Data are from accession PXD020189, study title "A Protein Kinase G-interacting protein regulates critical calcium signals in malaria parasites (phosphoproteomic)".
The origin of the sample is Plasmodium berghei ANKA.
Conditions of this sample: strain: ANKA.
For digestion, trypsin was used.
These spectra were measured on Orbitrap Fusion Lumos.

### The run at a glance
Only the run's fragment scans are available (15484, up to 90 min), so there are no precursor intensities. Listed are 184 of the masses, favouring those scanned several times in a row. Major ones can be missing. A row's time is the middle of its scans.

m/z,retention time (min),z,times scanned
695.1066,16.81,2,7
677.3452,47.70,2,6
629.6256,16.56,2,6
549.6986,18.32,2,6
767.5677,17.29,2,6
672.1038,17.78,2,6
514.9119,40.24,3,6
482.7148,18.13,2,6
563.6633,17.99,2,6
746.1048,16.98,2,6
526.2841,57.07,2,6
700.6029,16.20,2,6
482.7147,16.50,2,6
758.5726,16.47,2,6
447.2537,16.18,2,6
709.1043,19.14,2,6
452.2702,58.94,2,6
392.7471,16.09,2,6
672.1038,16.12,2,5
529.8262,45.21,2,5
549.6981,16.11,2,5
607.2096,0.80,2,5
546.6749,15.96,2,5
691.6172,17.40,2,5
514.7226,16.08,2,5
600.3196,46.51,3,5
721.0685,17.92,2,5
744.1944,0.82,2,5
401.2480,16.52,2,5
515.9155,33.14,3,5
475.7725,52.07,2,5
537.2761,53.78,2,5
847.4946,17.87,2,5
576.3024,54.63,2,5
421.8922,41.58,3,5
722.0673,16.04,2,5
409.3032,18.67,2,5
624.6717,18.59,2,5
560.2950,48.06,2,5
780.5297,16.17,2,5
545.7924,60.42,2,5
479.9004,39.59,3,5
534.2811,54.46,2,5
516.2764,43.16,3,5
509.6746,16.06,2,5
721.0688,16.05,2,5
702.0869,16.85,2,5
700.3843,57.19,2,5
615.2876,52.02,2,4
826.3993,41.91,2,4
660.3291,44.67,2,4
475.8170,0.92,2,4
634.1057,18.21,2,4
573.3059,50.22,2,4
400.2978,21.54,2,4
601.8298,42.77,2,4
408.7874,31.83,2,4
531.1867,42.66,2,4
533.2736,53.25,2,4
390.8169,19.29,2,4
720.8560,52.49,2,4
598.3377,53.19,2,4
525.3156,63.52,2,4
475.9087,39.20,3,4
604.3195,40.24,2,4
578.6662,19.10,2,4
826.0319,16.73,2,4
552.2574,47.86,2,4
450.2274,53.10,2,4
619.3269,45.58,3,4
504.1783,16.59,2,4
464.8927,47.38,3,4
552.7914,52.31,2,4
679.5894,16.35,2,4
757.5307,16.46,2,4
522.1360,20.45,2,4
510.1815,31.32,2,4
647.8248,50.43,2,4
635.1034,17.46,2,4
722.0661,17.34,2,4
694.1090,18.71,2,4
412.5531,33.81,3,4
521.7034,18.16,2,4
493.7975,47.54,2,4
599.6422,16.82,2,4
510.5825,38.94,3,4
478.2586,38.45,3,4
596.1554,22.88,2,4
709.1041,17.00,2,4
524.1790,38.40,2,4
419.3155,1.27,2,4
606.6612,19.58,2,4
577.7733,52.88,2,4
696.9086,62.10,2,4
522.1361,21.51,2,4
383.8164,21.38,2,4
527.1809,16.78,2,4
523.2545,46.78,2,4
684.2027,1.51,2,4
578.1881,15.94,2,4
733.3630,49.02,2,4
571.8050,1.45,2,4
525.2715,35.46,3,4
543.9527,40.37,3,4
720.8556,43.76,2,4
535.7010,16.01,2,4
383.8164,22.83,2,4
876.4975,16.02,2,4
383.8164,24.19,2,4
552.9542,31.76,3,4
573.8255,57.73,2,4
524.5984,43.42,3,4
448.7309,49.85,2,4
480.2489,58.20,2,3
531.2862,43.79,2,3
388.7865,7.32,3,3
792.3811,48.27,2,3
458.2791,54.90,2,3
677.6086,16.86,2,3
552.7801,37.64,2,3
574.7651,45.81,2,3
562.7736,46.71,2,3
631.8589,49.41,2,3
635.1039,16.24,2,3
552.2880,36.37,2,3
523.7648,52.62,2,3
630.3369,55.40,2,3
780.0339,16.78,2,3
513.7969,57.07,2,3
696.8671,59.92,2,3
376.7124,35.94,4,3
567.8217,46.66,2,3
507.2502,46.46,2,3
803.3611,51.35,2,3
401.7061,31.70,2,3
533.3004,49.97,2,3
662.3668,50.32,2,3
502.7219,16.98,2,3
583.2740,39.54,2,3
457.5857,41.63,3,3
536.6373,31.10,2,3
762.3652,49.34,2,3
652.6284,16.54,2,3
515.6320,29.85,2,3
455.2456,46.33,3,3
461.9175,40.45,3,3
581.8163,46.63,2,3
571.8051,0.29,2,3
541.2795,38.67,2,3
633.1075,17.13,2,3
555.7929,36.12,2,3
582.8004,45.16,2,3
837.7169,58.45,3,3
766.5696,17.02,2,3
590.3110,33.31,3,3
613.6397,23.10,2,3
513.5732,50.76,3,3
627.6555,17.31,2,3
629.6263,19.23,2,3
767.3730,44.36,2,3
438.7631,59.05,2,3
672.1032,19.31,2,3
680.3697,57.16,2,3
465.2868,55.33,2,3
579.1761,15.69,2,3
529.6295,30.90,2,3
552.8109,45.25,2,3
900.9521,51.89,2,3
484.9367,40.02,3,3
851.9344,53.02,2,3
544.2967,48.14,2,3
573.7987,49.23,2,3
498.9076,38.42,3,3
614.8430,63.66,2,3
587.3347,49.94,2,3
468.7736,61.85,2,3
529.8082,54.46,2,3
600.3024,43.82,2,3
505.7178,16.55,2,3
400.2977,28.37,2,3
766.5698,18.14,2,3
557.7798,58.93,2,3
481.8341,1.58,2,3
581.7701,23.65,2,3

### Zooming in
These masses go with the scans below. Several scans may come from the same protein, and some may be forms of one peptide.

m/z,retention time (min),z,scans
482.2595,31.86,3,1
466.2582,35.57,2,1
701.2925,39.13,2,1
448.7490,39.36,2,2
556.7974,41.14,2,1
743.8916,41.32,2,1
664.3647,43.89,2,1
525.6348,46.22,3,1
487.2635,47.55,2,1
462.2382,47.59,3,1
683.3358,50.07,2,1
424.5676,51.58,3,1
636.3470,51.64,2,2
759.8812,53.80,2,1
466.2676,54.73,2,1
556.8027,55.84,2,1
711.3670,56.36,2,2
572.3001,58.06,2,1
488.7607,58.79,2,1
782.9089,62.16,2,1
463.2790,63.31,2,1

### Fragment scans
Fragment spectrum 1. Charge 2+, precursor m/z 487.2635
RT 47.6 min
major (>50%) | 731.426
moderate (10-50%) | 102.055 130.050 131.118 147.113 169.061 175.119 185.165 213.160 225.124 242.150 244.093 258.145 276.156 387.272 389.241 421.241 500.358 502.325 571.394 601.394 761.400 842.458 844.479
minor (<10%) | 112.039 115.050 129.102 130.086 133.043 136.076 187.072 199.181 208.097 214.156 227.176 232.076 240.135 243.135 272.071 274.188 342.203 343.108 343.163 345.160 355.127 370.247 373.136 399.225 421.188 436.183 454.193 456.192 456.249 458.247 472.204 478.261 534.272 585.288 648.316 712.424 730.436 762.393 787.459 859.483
Explained peaks: y1 147.113; y2 276.156; y3 389.241; y4 502.325; y5 601.394; y6 730.436; y7 787.459; y8 844.479; b1 130.050; b2 187.072; b3 244.093; b4 373.136; b5 472.204; b6 585.288; y1-H2O 129.102; y1-NH3 130.086; y2-H2O 258.145; y6-H2O 712.424; b2-H2O 169.061; b4-H2O 355.127; b5-H2O 454.193; a1 102.055; parent-H2O 2+ 478.261; int EVI 342.203; int GGEV 343.163; int GEVI 399.225
Best match: [+42.0106]-SGGEVIIEK - very high, 99%
Source protein: Uncharacterized protein (PBANKA_1120100, A0A509AKU7)
Looks chimeric with: VLINIC[+57.0215]NK [z=2] - b2 213.160; y3 421.188; y4 534.272; y5 648.316; y6 761.400

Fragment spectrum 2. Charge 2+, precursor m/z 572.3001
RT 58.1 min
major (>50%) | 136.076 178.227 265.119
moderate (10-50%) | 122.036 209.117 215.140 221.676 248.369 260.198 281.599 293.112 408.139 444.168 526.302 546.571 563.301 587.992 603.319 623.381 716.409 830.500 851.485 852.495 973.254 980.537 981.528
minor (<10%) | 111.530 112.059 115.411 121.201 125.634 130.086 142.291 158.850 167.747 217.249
Explained peaks: y2 260.198; y5 623.381; y7 851.485; y8 980.537; b2 293.112; b3 408.139; y1-NH3 130.086; a2 265.119; parent-H2O 2+ 563.301; Imm-Y 136.076; y7 iso1 852.495
Best match: YEDIYTVLK - very high, 99%
Source protein: Uncharacterized protein (PBANKA_1120100, A0A509AKU7)

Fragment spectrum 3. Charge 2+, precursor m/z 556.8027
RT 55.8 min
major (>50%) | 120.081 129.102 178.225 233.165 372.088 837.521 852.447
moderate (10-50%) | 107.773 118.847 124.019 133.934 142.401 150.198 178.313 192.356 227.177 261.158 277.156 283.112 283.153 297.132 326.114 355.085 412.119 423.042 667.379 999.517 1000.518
Explained peaks: y8 999.517; b2 261.158; b7 852.447; y1-H2O 129.102; a2 233.165; Imm-F 120.081
Best match: IFSDIYLNK - moderate, 70%
Source protein: RING-type E3 ubiquitin transferase (PBANKA_1448200, A0A509B183), if the peptide is right

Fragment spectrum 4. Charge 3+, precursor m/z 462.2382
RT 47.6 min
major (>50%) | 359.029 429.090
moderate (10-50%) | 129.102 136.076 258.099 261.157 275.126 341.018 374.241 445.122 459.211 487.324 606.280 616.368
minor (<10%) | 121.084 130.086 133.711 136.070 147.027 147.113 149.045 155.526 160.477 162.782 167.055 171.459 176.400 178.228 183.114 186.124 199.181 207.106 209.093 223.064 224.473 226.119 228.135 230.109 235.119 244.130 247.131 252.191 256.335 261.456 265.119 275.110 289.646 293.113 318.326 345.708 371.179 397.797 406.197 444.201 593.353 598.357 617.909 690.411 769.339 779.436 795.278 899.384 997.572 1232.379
Explained peaks: y1 147.113; y2 261.157; y3 374.241; y4 487.324; y5 616.368; y6 779.436; b2 275.126; b4 459.211; b4 2+ 230.109; b5 606.280; b6 769.339; y1-H2O 129.102; y1-NH3 130.086; y2-NH3 244.130; y5-H2O 598.357; a2 247.131; int YEL 406.197; Imm-Y 136.076
Best match: HHPSFYELINK - very high, 99%
Source protein: RING-type E3 ubiquitin transferase (PBANKA_1448200, A0A509B183)

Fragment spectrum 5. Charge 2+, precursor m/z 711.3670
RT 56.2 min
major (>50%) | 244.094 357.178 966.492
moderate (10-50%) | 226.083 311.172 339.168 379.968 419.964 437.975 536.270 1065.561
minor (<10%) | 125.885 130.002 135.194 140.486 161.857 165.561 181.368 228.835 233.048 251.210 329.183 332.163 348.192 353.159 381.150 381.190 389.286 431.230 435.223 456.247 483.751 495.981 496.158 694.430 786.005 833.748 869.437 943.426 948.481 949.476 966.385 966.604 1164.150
Explained peaks: y3 348.192; y4 435.223; y5 536.270; y8 869.437; y9 966.492; y9 2+ 483.751; y10 1065.561; b2 244.094; b3 357.178; b4 456.247; y9-H2O 948.481; b2-H2O 226.083; b3-H2O 339.168; a3 329.183; int PSF 332.163; int VPSF 431.230
Best match: ENIVPSFVTSNSK - very high, 99%
Source protein: Uncharacterized protein (PBANKA_1120100, A0A509AKU7)

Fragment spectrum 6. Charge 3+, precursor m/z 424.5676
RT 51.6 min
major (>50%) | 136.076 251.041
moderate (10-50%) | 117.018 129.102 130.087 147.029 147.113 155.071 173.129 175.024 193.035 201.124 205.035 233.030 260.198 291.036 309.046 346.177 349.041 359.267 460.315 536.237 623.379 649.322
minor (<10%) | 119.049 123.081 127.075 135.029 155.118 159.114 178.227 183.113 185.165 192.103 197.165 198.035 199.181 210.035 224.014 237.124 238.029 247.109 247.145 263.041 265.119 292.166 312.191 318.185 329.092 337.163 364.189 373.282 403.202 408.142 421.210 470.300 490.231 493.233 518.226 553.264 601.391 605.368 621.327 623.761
Compared with scan 2, the neutral mass is about 128.10 Da heavier. The peaks in common include that scan's y2 and y5. Shifted by that mass: scan 2's b2 to 421.210 (b3 here), b3 to 536.237 (b4 here).
Explained peaks: y1 147.113; y2 260.198; y3 359.267; y4 460.315; y5 623.379; y5 2+ 312.191; b2 292.166; b3 421.210; b4 536.237; b5 649.322; y1-H2O 129.102; y1-NH3 130.087; y5-H2O 605.368; b3-H2O 403.202; b4-H2O 518.226; a5 621.327; int YTV-H2O 346.177; int YTV 364.189; int YED 408.142; int DIYT 493.233; Imm-Y 136.076
Best match: KYEDIYTVLK - very high, 99%
Source protein: Uncharacterized protein (PBANKA_1120100, A0A509AKU7)

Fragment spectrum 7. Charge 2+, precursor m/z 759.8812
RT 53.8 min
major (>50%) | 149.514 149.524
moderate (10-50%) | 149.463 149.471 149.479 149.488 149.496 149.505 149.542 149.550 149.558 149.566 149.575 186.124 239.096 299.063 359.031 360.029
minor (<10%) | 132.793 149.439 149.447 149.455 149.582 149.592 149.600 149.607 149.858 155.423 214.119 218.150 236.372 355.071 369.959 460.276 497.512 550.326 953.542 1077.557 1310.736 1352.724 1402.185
Explained peaks: y2 218.150; y4 460.276; y9 1077.557; b2 214.119; a2 186.124
Best match: NVNNNNEFIELAK - high, 90%
Source protein: RING-type E3 ubiquitin transferase (PBANKA_1448200, A0A509B183)

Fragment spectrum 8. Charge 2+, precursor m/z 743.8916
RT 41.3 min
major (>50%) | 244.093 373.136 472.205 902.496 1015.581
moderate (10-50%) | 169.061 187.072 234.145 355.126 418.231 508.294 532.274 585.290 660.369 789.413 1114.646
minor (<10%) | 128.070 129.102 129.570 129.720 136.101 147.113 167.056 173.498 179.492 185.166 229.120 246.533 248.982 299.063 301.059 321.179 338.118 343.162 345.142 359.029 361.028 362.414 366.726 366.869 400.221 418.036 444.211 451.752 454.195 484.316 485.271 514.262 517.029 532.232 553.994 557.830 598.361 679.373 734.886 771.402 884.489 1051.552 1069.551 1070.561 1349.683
Compared with scan 1, this peptide measures about 513.26 Da heavier. Recurring here: scan 1's b2, b3, b4, b5, b6 and y1. Moved by the same mass: that scan's y2 to 789.413 (y7 here), y3 to 902.496 (y8 here), y4 to 1015.581 (y9 here), y5 to 1114.646 (y10 here).
Explained peaks: y1 147.113; y2 234.145; y3 321.179; y4 418.231; y5 532.274; y6 660.369; y7 789.413; y8 902.496; y8 2+ 451.752; y9 1015.581; y9 2+ 508.294; y10 1114.646; y10 2+ 557.830; y13 2+ 679.373; b2 187.072; b3 244.093; b4 373.136; b5 472.205; b6 585.290; b10 1069.551; y1-H2O 129.102; y4-H2O 400.221; y5-H2O 514.262; y7-H2O 771.402; y8-H2O 884.489; b2-H2O 169.061; b4-H2O 355.126; b5-H2O 454.195; b10-H2O 1051.552; a4 345.142; a5 444.211; parent-H2O 2+ 734.886; int EV 229.120; int GGEV 343.162; int IIEK 484.316; int IEKN 485.271; b10 iso1 1070.561
Best match: [+42.0106]-SGGEVIIEKNPSSK - very high, 99%
Source protein: Uncharacterized protein (PBANKA_1120100, A0A509AKU7)

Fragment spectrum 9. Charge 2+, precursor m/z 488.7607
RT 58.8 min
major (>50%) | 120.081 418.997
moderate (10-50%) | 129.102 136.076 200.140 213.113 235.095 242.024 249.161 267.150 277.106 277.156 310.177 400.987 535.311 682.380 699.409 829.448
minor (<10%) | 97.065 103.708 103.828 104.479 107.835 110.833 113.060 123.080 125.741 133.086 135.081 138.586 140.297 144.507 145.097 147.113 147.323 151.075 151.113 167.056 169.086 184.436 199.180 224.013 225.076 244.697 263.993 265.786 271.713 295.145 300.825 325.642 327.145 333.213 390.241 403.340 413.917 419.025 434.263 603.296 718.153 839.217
Explained peaks: y1 147.113; y3 333.213; y4 434.263; y5 535.311; y6 682.380; y7 829.448; b2 295.145; y1-H2O 129.102; a2 267.150; Imm-F 120.081
Best match: FFFTTSVK - very high, 99%
Source protein: RING-type E3 ubiquitin transferase (PBANKA_1448200, A0A509B183)

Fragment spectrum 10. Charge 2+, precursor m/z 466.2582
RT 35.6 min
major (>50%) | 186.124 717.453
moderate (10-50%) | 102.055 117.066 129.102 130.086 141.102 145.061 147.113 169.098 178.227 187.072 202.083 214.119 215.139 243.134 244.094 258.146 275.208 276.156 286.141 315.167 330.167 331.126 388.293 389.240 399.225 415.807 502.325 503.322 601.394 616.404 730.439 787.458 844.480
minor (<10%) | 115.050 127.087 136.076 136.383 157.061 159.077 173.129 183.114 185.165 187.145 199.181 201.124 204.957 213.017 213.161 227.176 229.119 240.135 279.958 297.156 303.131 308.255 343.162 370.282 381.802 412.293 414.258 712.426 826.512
Relative to scan 1, the neutral mass is about 42.01 Da lighter. Recurring here: scan 1's y1, y2, y3, y4, y5, y6, y7 and y8. Shifted by that mass: that scan's b2 to 145.061, b3 to 202.083, b4 to 331.126.
Explained peaks: y1 147.113; y2 276.156; y3 389.240; y4 502.325; y5 601.394; y6 730.439; y7 787.458; y8 844.480; b2 145.061; b3 202.083; b4 331.126; y1-H2O 129.102; y1-NH3 130.086; y2-H2O 258.146; y6-H2O 712.426; a2 117.066; a4 303.131; int GGE 244.094; int GEV 286.141; int GGEV 343.162; int GEVI 399.225; Imm-E 102.055
Best match: SGGEVIIEK - very high, 99%
Source protein: Uncharacterized protein (PBANKA_1120100, A0A509AKU7)

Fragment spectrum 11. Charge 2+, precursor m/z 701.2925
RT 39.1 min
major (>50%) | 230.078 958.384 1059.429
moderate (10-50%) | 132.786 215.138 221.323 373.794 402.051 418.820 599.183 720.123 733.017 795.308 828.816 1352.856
Explained peaks: y6 795.308; y7 958.384; y8 1059.429; b2 230.078; int IT 215.138
Best match: DNITYC[+57.0215]MNNEK - high, 90%
Source protein: Uncharacterized protein (PBANKA_1120100, A0A509AKU7)

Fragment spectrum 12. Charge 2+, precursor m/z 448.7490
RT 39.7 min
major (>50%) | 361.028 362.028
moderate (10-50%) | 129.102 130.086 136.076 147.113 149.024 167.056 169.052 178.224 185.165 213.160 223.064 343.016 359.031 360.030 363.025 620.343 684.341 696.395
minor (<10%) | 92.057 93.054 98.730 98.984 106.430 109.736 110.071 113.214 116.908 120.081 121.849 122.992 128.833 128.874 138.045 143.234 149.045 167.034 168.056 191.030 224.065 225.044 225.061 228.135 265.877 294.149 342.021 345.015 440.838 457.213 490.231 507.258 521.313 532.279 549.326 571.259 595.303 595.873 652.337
Explained peaks: y1 147.113; y2 294.149; y3 457.213; y4 571.259; y5 684.341; b2 213.160; y1-H2O 129.102; y1-NH3 130.086; y4-CH4SO 507.258; y5-CH4SO 620.343; a2 185.165; Imm-Y 136.076
Best match: VIINYM[+15.9949]K - very high, 99%
Source protein: Uncharacterized protein (PBANKA_1120100, A0A509AKU7)

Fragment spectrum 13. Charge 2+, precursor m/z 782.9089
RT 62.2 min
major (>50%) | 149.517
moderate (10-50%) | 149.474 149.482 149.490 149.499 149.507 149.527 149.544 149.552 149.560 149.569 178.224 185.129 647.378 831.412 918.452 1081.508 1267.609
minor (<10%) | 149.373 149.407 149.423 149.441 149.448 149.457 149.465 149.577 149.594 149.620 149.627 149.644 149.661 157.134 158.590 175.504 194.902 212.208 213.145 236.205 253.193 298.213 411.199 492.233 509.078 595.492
Explained peaks: y4 492.233; y7 831.412; y8 918.452; y9 1081.508; y11 1267.609; b2 185.129; b3 298.213; b6 647.378; a2 157.134
Best match: ALLSVYSPIEETDK - high, 90%
Source protein: Uncharacterized protein (PBANKA_1120100, A0A509AKU7)

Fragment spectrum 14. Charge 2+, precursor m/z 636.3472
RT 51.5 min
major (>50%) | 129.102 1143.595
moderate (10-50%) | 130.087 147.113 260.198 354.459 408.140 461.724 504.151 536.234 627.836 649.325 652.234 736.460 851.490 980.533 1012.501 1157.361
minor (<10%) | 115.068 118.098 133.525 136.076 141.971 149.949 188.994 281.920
The same neutral mass as scan 6, in a different charge state and at about the same time. Recurring here: scan 6's b4, b5, y1 and y2.
Explained peaks: y1 147.113; y2 260.198; y6 736.460; y7 851.490; y8 980.533; y9 1143.595; b4 536.234; b5 649.325; b8 1012.501; y1-H2O 129.102; y1-NH3 130.087; parent-NH3 2+ 627.836; int YED 408.140; Imm-Y 136.076
Best match: KYEDIYTVLK - very high, 99%
Source protein: Uncharacterized protein (PBANKA_1120100, A0A509AKU7)

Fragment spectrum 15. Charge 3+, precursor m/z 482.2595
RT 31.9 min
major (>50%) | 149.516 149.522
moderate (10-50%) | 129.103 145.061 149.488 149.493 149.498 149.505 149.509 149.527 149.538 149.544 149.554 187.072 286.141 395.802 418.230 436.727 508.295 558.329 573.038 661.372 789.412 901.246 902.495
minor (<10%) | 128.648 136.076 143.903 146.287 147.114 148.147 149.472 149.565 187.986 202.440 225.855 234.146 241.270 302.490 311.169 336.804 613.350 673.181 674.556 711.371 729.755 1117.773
Relative to scan 8, this peptide measures about 42.01 Da lighter. The peaks in common include that scan's y1, y2, y4, y7, y8 and y9 2+. Shifted by that mass: scan 8's b2 to 145.061.
Explained peaks: y1 147.114; y2 234.146; y4 418.230; y7 789.412; y8 902.495; y9 2+ 508.295; b2 145.061; y1-H2O 129.103; y11-H2O 2+ 613.350
Best match: SGGEVIIEKNPSSK - very high, 99%
Source protein: Uncharacterized protein (PBANKA_1120100, A0A509AKU7)

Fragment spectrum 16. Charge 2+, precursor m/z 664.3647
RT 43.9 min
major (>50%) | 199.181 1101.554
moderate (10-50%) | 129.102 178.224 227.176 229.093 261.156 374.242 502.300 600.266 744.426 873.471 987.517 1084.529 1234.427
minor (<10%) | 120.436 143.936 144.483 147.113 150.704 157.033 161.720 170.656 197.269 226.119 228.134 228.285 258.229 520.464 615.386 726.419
Explained peaks: y1 147.113; y2 261.156; y3 374.242; y4 502.300; y5 615.386; y6 744.426; y7 873.471; y8 987.517; y9 1101.554; b2 227.176; y1-H2O 129.102; y6-H2O 726.419; y9-NH3 1084.529; a2 199.181; int IN 228.134; int NN 229.093
Best match: IINNEEIQINK - very high, 99%
Source protein: RING-type E3 ubiquitin transferase (PBANKA_1448200, A0A509B183)

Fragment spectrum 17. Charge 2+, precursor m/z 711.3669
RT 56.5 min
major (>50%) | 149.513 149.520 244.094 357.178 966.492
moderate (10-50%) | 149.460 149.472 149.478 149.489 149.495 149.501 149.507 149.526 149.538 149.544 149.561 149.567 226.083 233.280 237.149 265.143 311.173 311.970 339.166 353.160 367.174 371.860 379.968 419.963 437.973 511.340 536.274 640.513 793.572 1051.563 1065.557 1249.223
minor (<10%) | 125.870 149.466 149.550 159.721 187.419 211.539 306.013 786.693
The same precursor as scan 5 and at about the same time. Shared peaks include that scan's b2, b3, y5, y9 and y10.
Explained peaks: y5 536.274; y9 966.492; y10 1065.557; b2 244.094; b3 357.178; b2-H2O 226.083; b3-H2O 339.166
Best match: ENIVPSFVTSNSK - high, 90%
Source protein: Uncharacterized protein (PBANKA_1120100, A0A509AKU7)

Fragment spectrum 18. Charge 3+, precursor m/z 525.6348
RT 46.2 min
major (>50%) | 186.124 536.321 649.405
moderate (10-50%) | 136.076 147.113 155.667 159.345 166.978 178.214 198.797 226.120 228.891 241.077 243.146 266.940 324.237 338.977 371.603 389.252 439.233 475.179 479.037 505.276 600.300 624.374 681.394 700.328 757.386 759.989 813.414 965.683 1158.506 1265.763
Explained peaks: y1 147.113; y3 389.252; y4 536.321; y5 649.405; y10 2+ 624.374; y11 2+ 681.394; b6 700.328; b7 813.414; b4-NH3 439.233; a2 186.124; int NK 243.146
Best match: NVNKEDLLLFNKK - very high, 99%
Source protein: RING-type E3 ubiquitin transferase (PBANKA_1448200, A0A509B183)

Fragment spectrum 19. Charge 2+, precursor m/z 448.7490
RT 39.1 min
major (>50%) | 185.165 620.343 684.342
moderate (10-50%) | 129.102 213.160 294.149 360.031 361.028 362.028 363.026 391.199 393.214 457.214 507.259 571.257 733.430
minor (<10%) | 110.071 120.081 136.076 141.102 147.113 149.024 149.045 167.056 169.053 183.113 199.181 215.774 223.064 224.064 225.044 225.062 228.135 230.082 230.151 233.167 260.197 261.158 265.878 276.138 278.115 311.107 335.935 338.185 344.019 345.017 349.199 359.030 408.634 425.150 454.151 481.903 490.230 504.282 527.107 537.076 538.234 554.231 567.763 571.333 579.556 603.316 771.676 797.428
Same precursor as scan 12. The peaks in common include that scan's b2, y1, y2, y3, y4 and y5.
Explained peaks: y1 147.113; y2 294.149; y3 457.214; y4 571.257; y5 684.342; y6 797.428; b2 213.160; y1-H2O 129.102; y2-CH4SO 230.151; y2-H2O 276.138; y3-CH4SO 393.214; y4-CH4SO 507.259; y4-NH3 554.231; y5-CH4SO 620.343; y6-CH4SO 733.430; a2 185.165; int IN 228.135; int NY 278.115; int YM[+15.9949] 311.107; int INY 391.199; int NYM[+15.9949] 425.150; int IINY 504.282; int INYM[+15.9949] 538.234; Imm-Y 136.076
Best match: VIINYM[+15.9949]K - very high, 99%
Source protein: Uncharacterized protein (PBANKA_1120100, A0A509AKU7)

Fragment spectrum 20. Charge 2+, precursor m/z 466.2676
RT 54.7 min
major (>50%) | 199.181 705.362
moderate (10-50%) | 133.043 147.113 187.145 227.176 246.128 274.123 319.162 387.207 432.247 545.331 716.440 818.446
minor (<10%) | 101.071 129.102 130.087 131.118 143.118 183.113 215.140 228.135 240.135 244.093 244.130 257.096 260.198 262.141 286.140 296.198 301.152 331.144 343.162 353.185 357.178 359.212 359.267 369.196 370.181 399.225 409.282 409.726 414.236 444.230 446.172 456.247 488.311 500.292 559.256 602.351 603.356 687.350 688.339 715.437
Explained peaks: y1 147.113; y2 262.141; y3 319.162; y4 432.247; y5 545.331; y6 705.362; y6 2+ 353.185; y7 818.446; y7 2+ 409.726; b2 227.176; b3 387.207; b4 500.292; y1-H2O 129.102; y1-NH3 130.087; y2-H2O 244.130; y3-H2O 301.152; y4-H2O 414.236; y6-H2O 687.350; y6-NH3 688.339; b3-H2O 369.196; a2 199.181; a3 359.212; int LC[+57.0215]-CO 246.128; int LC[+57.0215] 274.123; int IGD 286.140; int LIGD 399.225; int C[+57.0215]LIG 444.230; Imm-C(cam) 133.043
Best match: LLC[+57.0215]LIGDK - very high, 99%
Source protein: Uncharacterized protein (PBANKA_1120100, A0A509AKU7)

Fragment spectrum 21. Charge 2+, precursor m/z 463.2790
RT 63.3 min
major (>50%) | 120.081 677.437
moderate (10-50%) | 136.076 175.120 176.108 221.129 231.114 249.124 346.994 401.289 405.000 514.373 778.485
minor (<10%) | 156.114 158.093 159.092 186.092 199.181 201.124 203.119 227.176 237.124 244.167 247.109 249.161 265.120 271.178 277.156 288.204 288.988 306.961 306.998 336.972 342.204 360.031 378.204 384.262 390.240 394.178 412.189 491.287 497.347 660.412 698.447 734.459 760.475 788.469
Explained peaks: y1 175.120; y2 288.204; y3 401.289; y4 514.373; y5 677.437; y6 778.485; b2 249.124; b3 412.189; y1-NH3 158.093; y2-NH3 271.178; y3-NH3 384.262; y4-NH3 497.347; y5-NH3 660.412; y6-H2O 760.475; b2-H2O 231.114; b3-H2O 394.178; a2 221.129; int LI-CO 199.181; int LI 227.176; int TY-CO 237.124; int TY-H2O 247.109; int YL-CO 249.161; int TY 265.120; int YL 277.156; int TYL 378.204; int YLI 390.240; int TYLI 491.287; Imm-F 120.081; Imm-Y 136.076
Best match: FTYLILR - very high, 99%
Source protein: Uncharacterized protein (PBANKA_1120100, A0A509AKU7)

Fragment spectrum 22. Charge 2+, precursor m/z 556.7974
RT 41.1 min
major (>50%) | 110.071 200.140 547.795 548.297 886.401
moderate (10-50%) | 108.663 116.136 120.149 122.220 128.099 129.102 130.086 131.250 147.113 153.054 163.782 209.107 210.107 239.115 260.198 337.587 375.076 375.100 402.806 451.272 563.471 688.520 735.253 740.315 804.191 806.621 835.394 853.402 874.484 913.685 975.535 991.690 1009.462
Explained peaks: y1 147.113; y2 260.198; y7 874.484; y8 975.535; b2 239.115; b6 740.315; b7 853.402; y1-H2O 129.102; y1-NH3 130.086; b7-H2O 835.394; parent-H2O 2+ 547.795; Imm-H 110.071; parent-H2O 2+ iso1 548.297
Best match: HTNIC[+57.0215]NILK - very high, 99%
Source protein: RING-type E3 ubiquitin transferase (PBANKA_1448200, A0A509B183)

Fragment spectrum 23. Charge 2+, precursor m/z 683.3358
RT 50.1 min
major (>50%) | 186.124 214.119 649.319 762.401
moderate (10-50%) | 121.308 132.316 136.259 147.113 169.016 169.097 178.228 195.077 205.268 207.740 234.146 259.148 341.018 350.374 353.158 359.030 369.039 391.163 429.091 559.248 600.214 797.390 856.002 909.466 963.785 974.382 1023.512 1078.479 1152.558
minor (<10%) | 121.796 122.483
Explained peaks: y1 147.113; y2 234.146; y6 649.319; y7 762.401; y8 909.466; y9 1023.512; y10 1152.558; b2 214.119; a2 186.124; int ENF 391.163
Best match: NVENFISNDVSK - very high, 99%
Source protein: RING-type E3 ubiquitin transferase (PBANKA_1448200, A0A509B183)

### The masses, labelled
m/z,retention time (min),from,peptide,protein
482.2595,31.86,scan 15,SGGEVIIEKNPSSK,Uncharacterized protein (A0A509AKU7)
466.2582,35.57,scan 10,SGGEVIIEK,Uncharacterized protein (A0A509AKU7)
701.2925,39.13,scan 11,DNITYC[+57.0215]MNNEK,Uncharacterized protein (A0A509AKU7)
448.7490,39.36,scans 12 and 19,VIINYM[+15.9949]K,Uncharacterized protein (A0A509AKU7)
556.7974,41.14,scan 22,HTNIC[+57.0215]NILK,RING-type E3 ubiquitin transferase (A0A509B183)
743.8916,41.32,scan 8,[+42.0106]-SGGEVIIEKNPSSK,Uncharacterized protein (A0A509AKU7)
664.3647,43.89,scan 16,IINNEEIQINK,RING-type E3 ubiquitin transferase (A0A509B183)
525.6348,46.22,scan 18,NVNKEDLLLFNKK,RING-type E3 ubiquitin transferase (A0A509B183)
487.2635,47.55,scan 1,[+42.0106]-SGGEVIIEK,Uncharacterized protein (A0A509AKU7)
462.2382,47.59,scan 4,HHPSFYELINK,RING-type E3 ubiquitin transferase (A0A509B183)
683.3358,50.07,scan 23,NVENFISNDVSK,RING-type E3 ubiquitin transferase (A0A509B183)
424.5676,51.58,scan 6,KYEDIYTVLK,Uncharacterized protein (A0A509AKU7)
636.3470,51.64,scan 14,KYEDIYTVLK,Uncharacterized protein (A0A509AKU7)
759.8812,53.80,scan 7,NVNNNNEFIELAK,RING-type E3 ubiquitin transferase (A0A509B183)
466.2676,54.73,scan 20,LLC[+57.0215]LIGDK,Uncharacterized protein (A0A509AKU7)
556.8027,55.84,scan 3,IFSDIYLNK (uncertain),"RING-type E3 ubiquitin transferase (A0A509B183), if the peptide is right"
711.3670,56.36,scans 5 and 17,ENIVPSFVTSNSK,Uncharacterized protein (A0A509AKU7)
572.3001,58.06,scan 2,YEDIYTVLK,Uncharacterized protein (A0A509AKU7)
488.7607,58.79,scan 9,FFFTTSVK,RING-type E3 ubiquitin transferase (A0A509B183)
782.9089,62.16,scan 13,ALLSVYSPIEETDK,Uncharacterized protein (A0A509AKU7)
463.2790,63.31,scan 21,FTYLILR,Uncharacterized protein (A0A509AKU7)

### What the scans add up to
- Scans 1, 2, 5, 6, 8, 10, 11, 12, 13, 14, 15, 17, 19, 20 and 21: 10 peptides of Uncharacterized protein (PBANKA_1120100, A0A509AKU7). These scans cover residues 2-15, 47-59, 67-73, 99-105, 134-144, 267-280, 318-327 and 359-366 of its 1292 residues.
- Scans 4, 7, 9, 16, 18, 22 and 23: 7 peptides of RING-type E3 ubiquitin transferase (PBANKA_1448200, A0A509B183). These scans cover residues 1131-1141, 1292-1302, 2076-2088, 2674-2681, 3100-3112, 3458-3469 and 3858-3866 of its 4800 residues. Scan 3 may belong here too.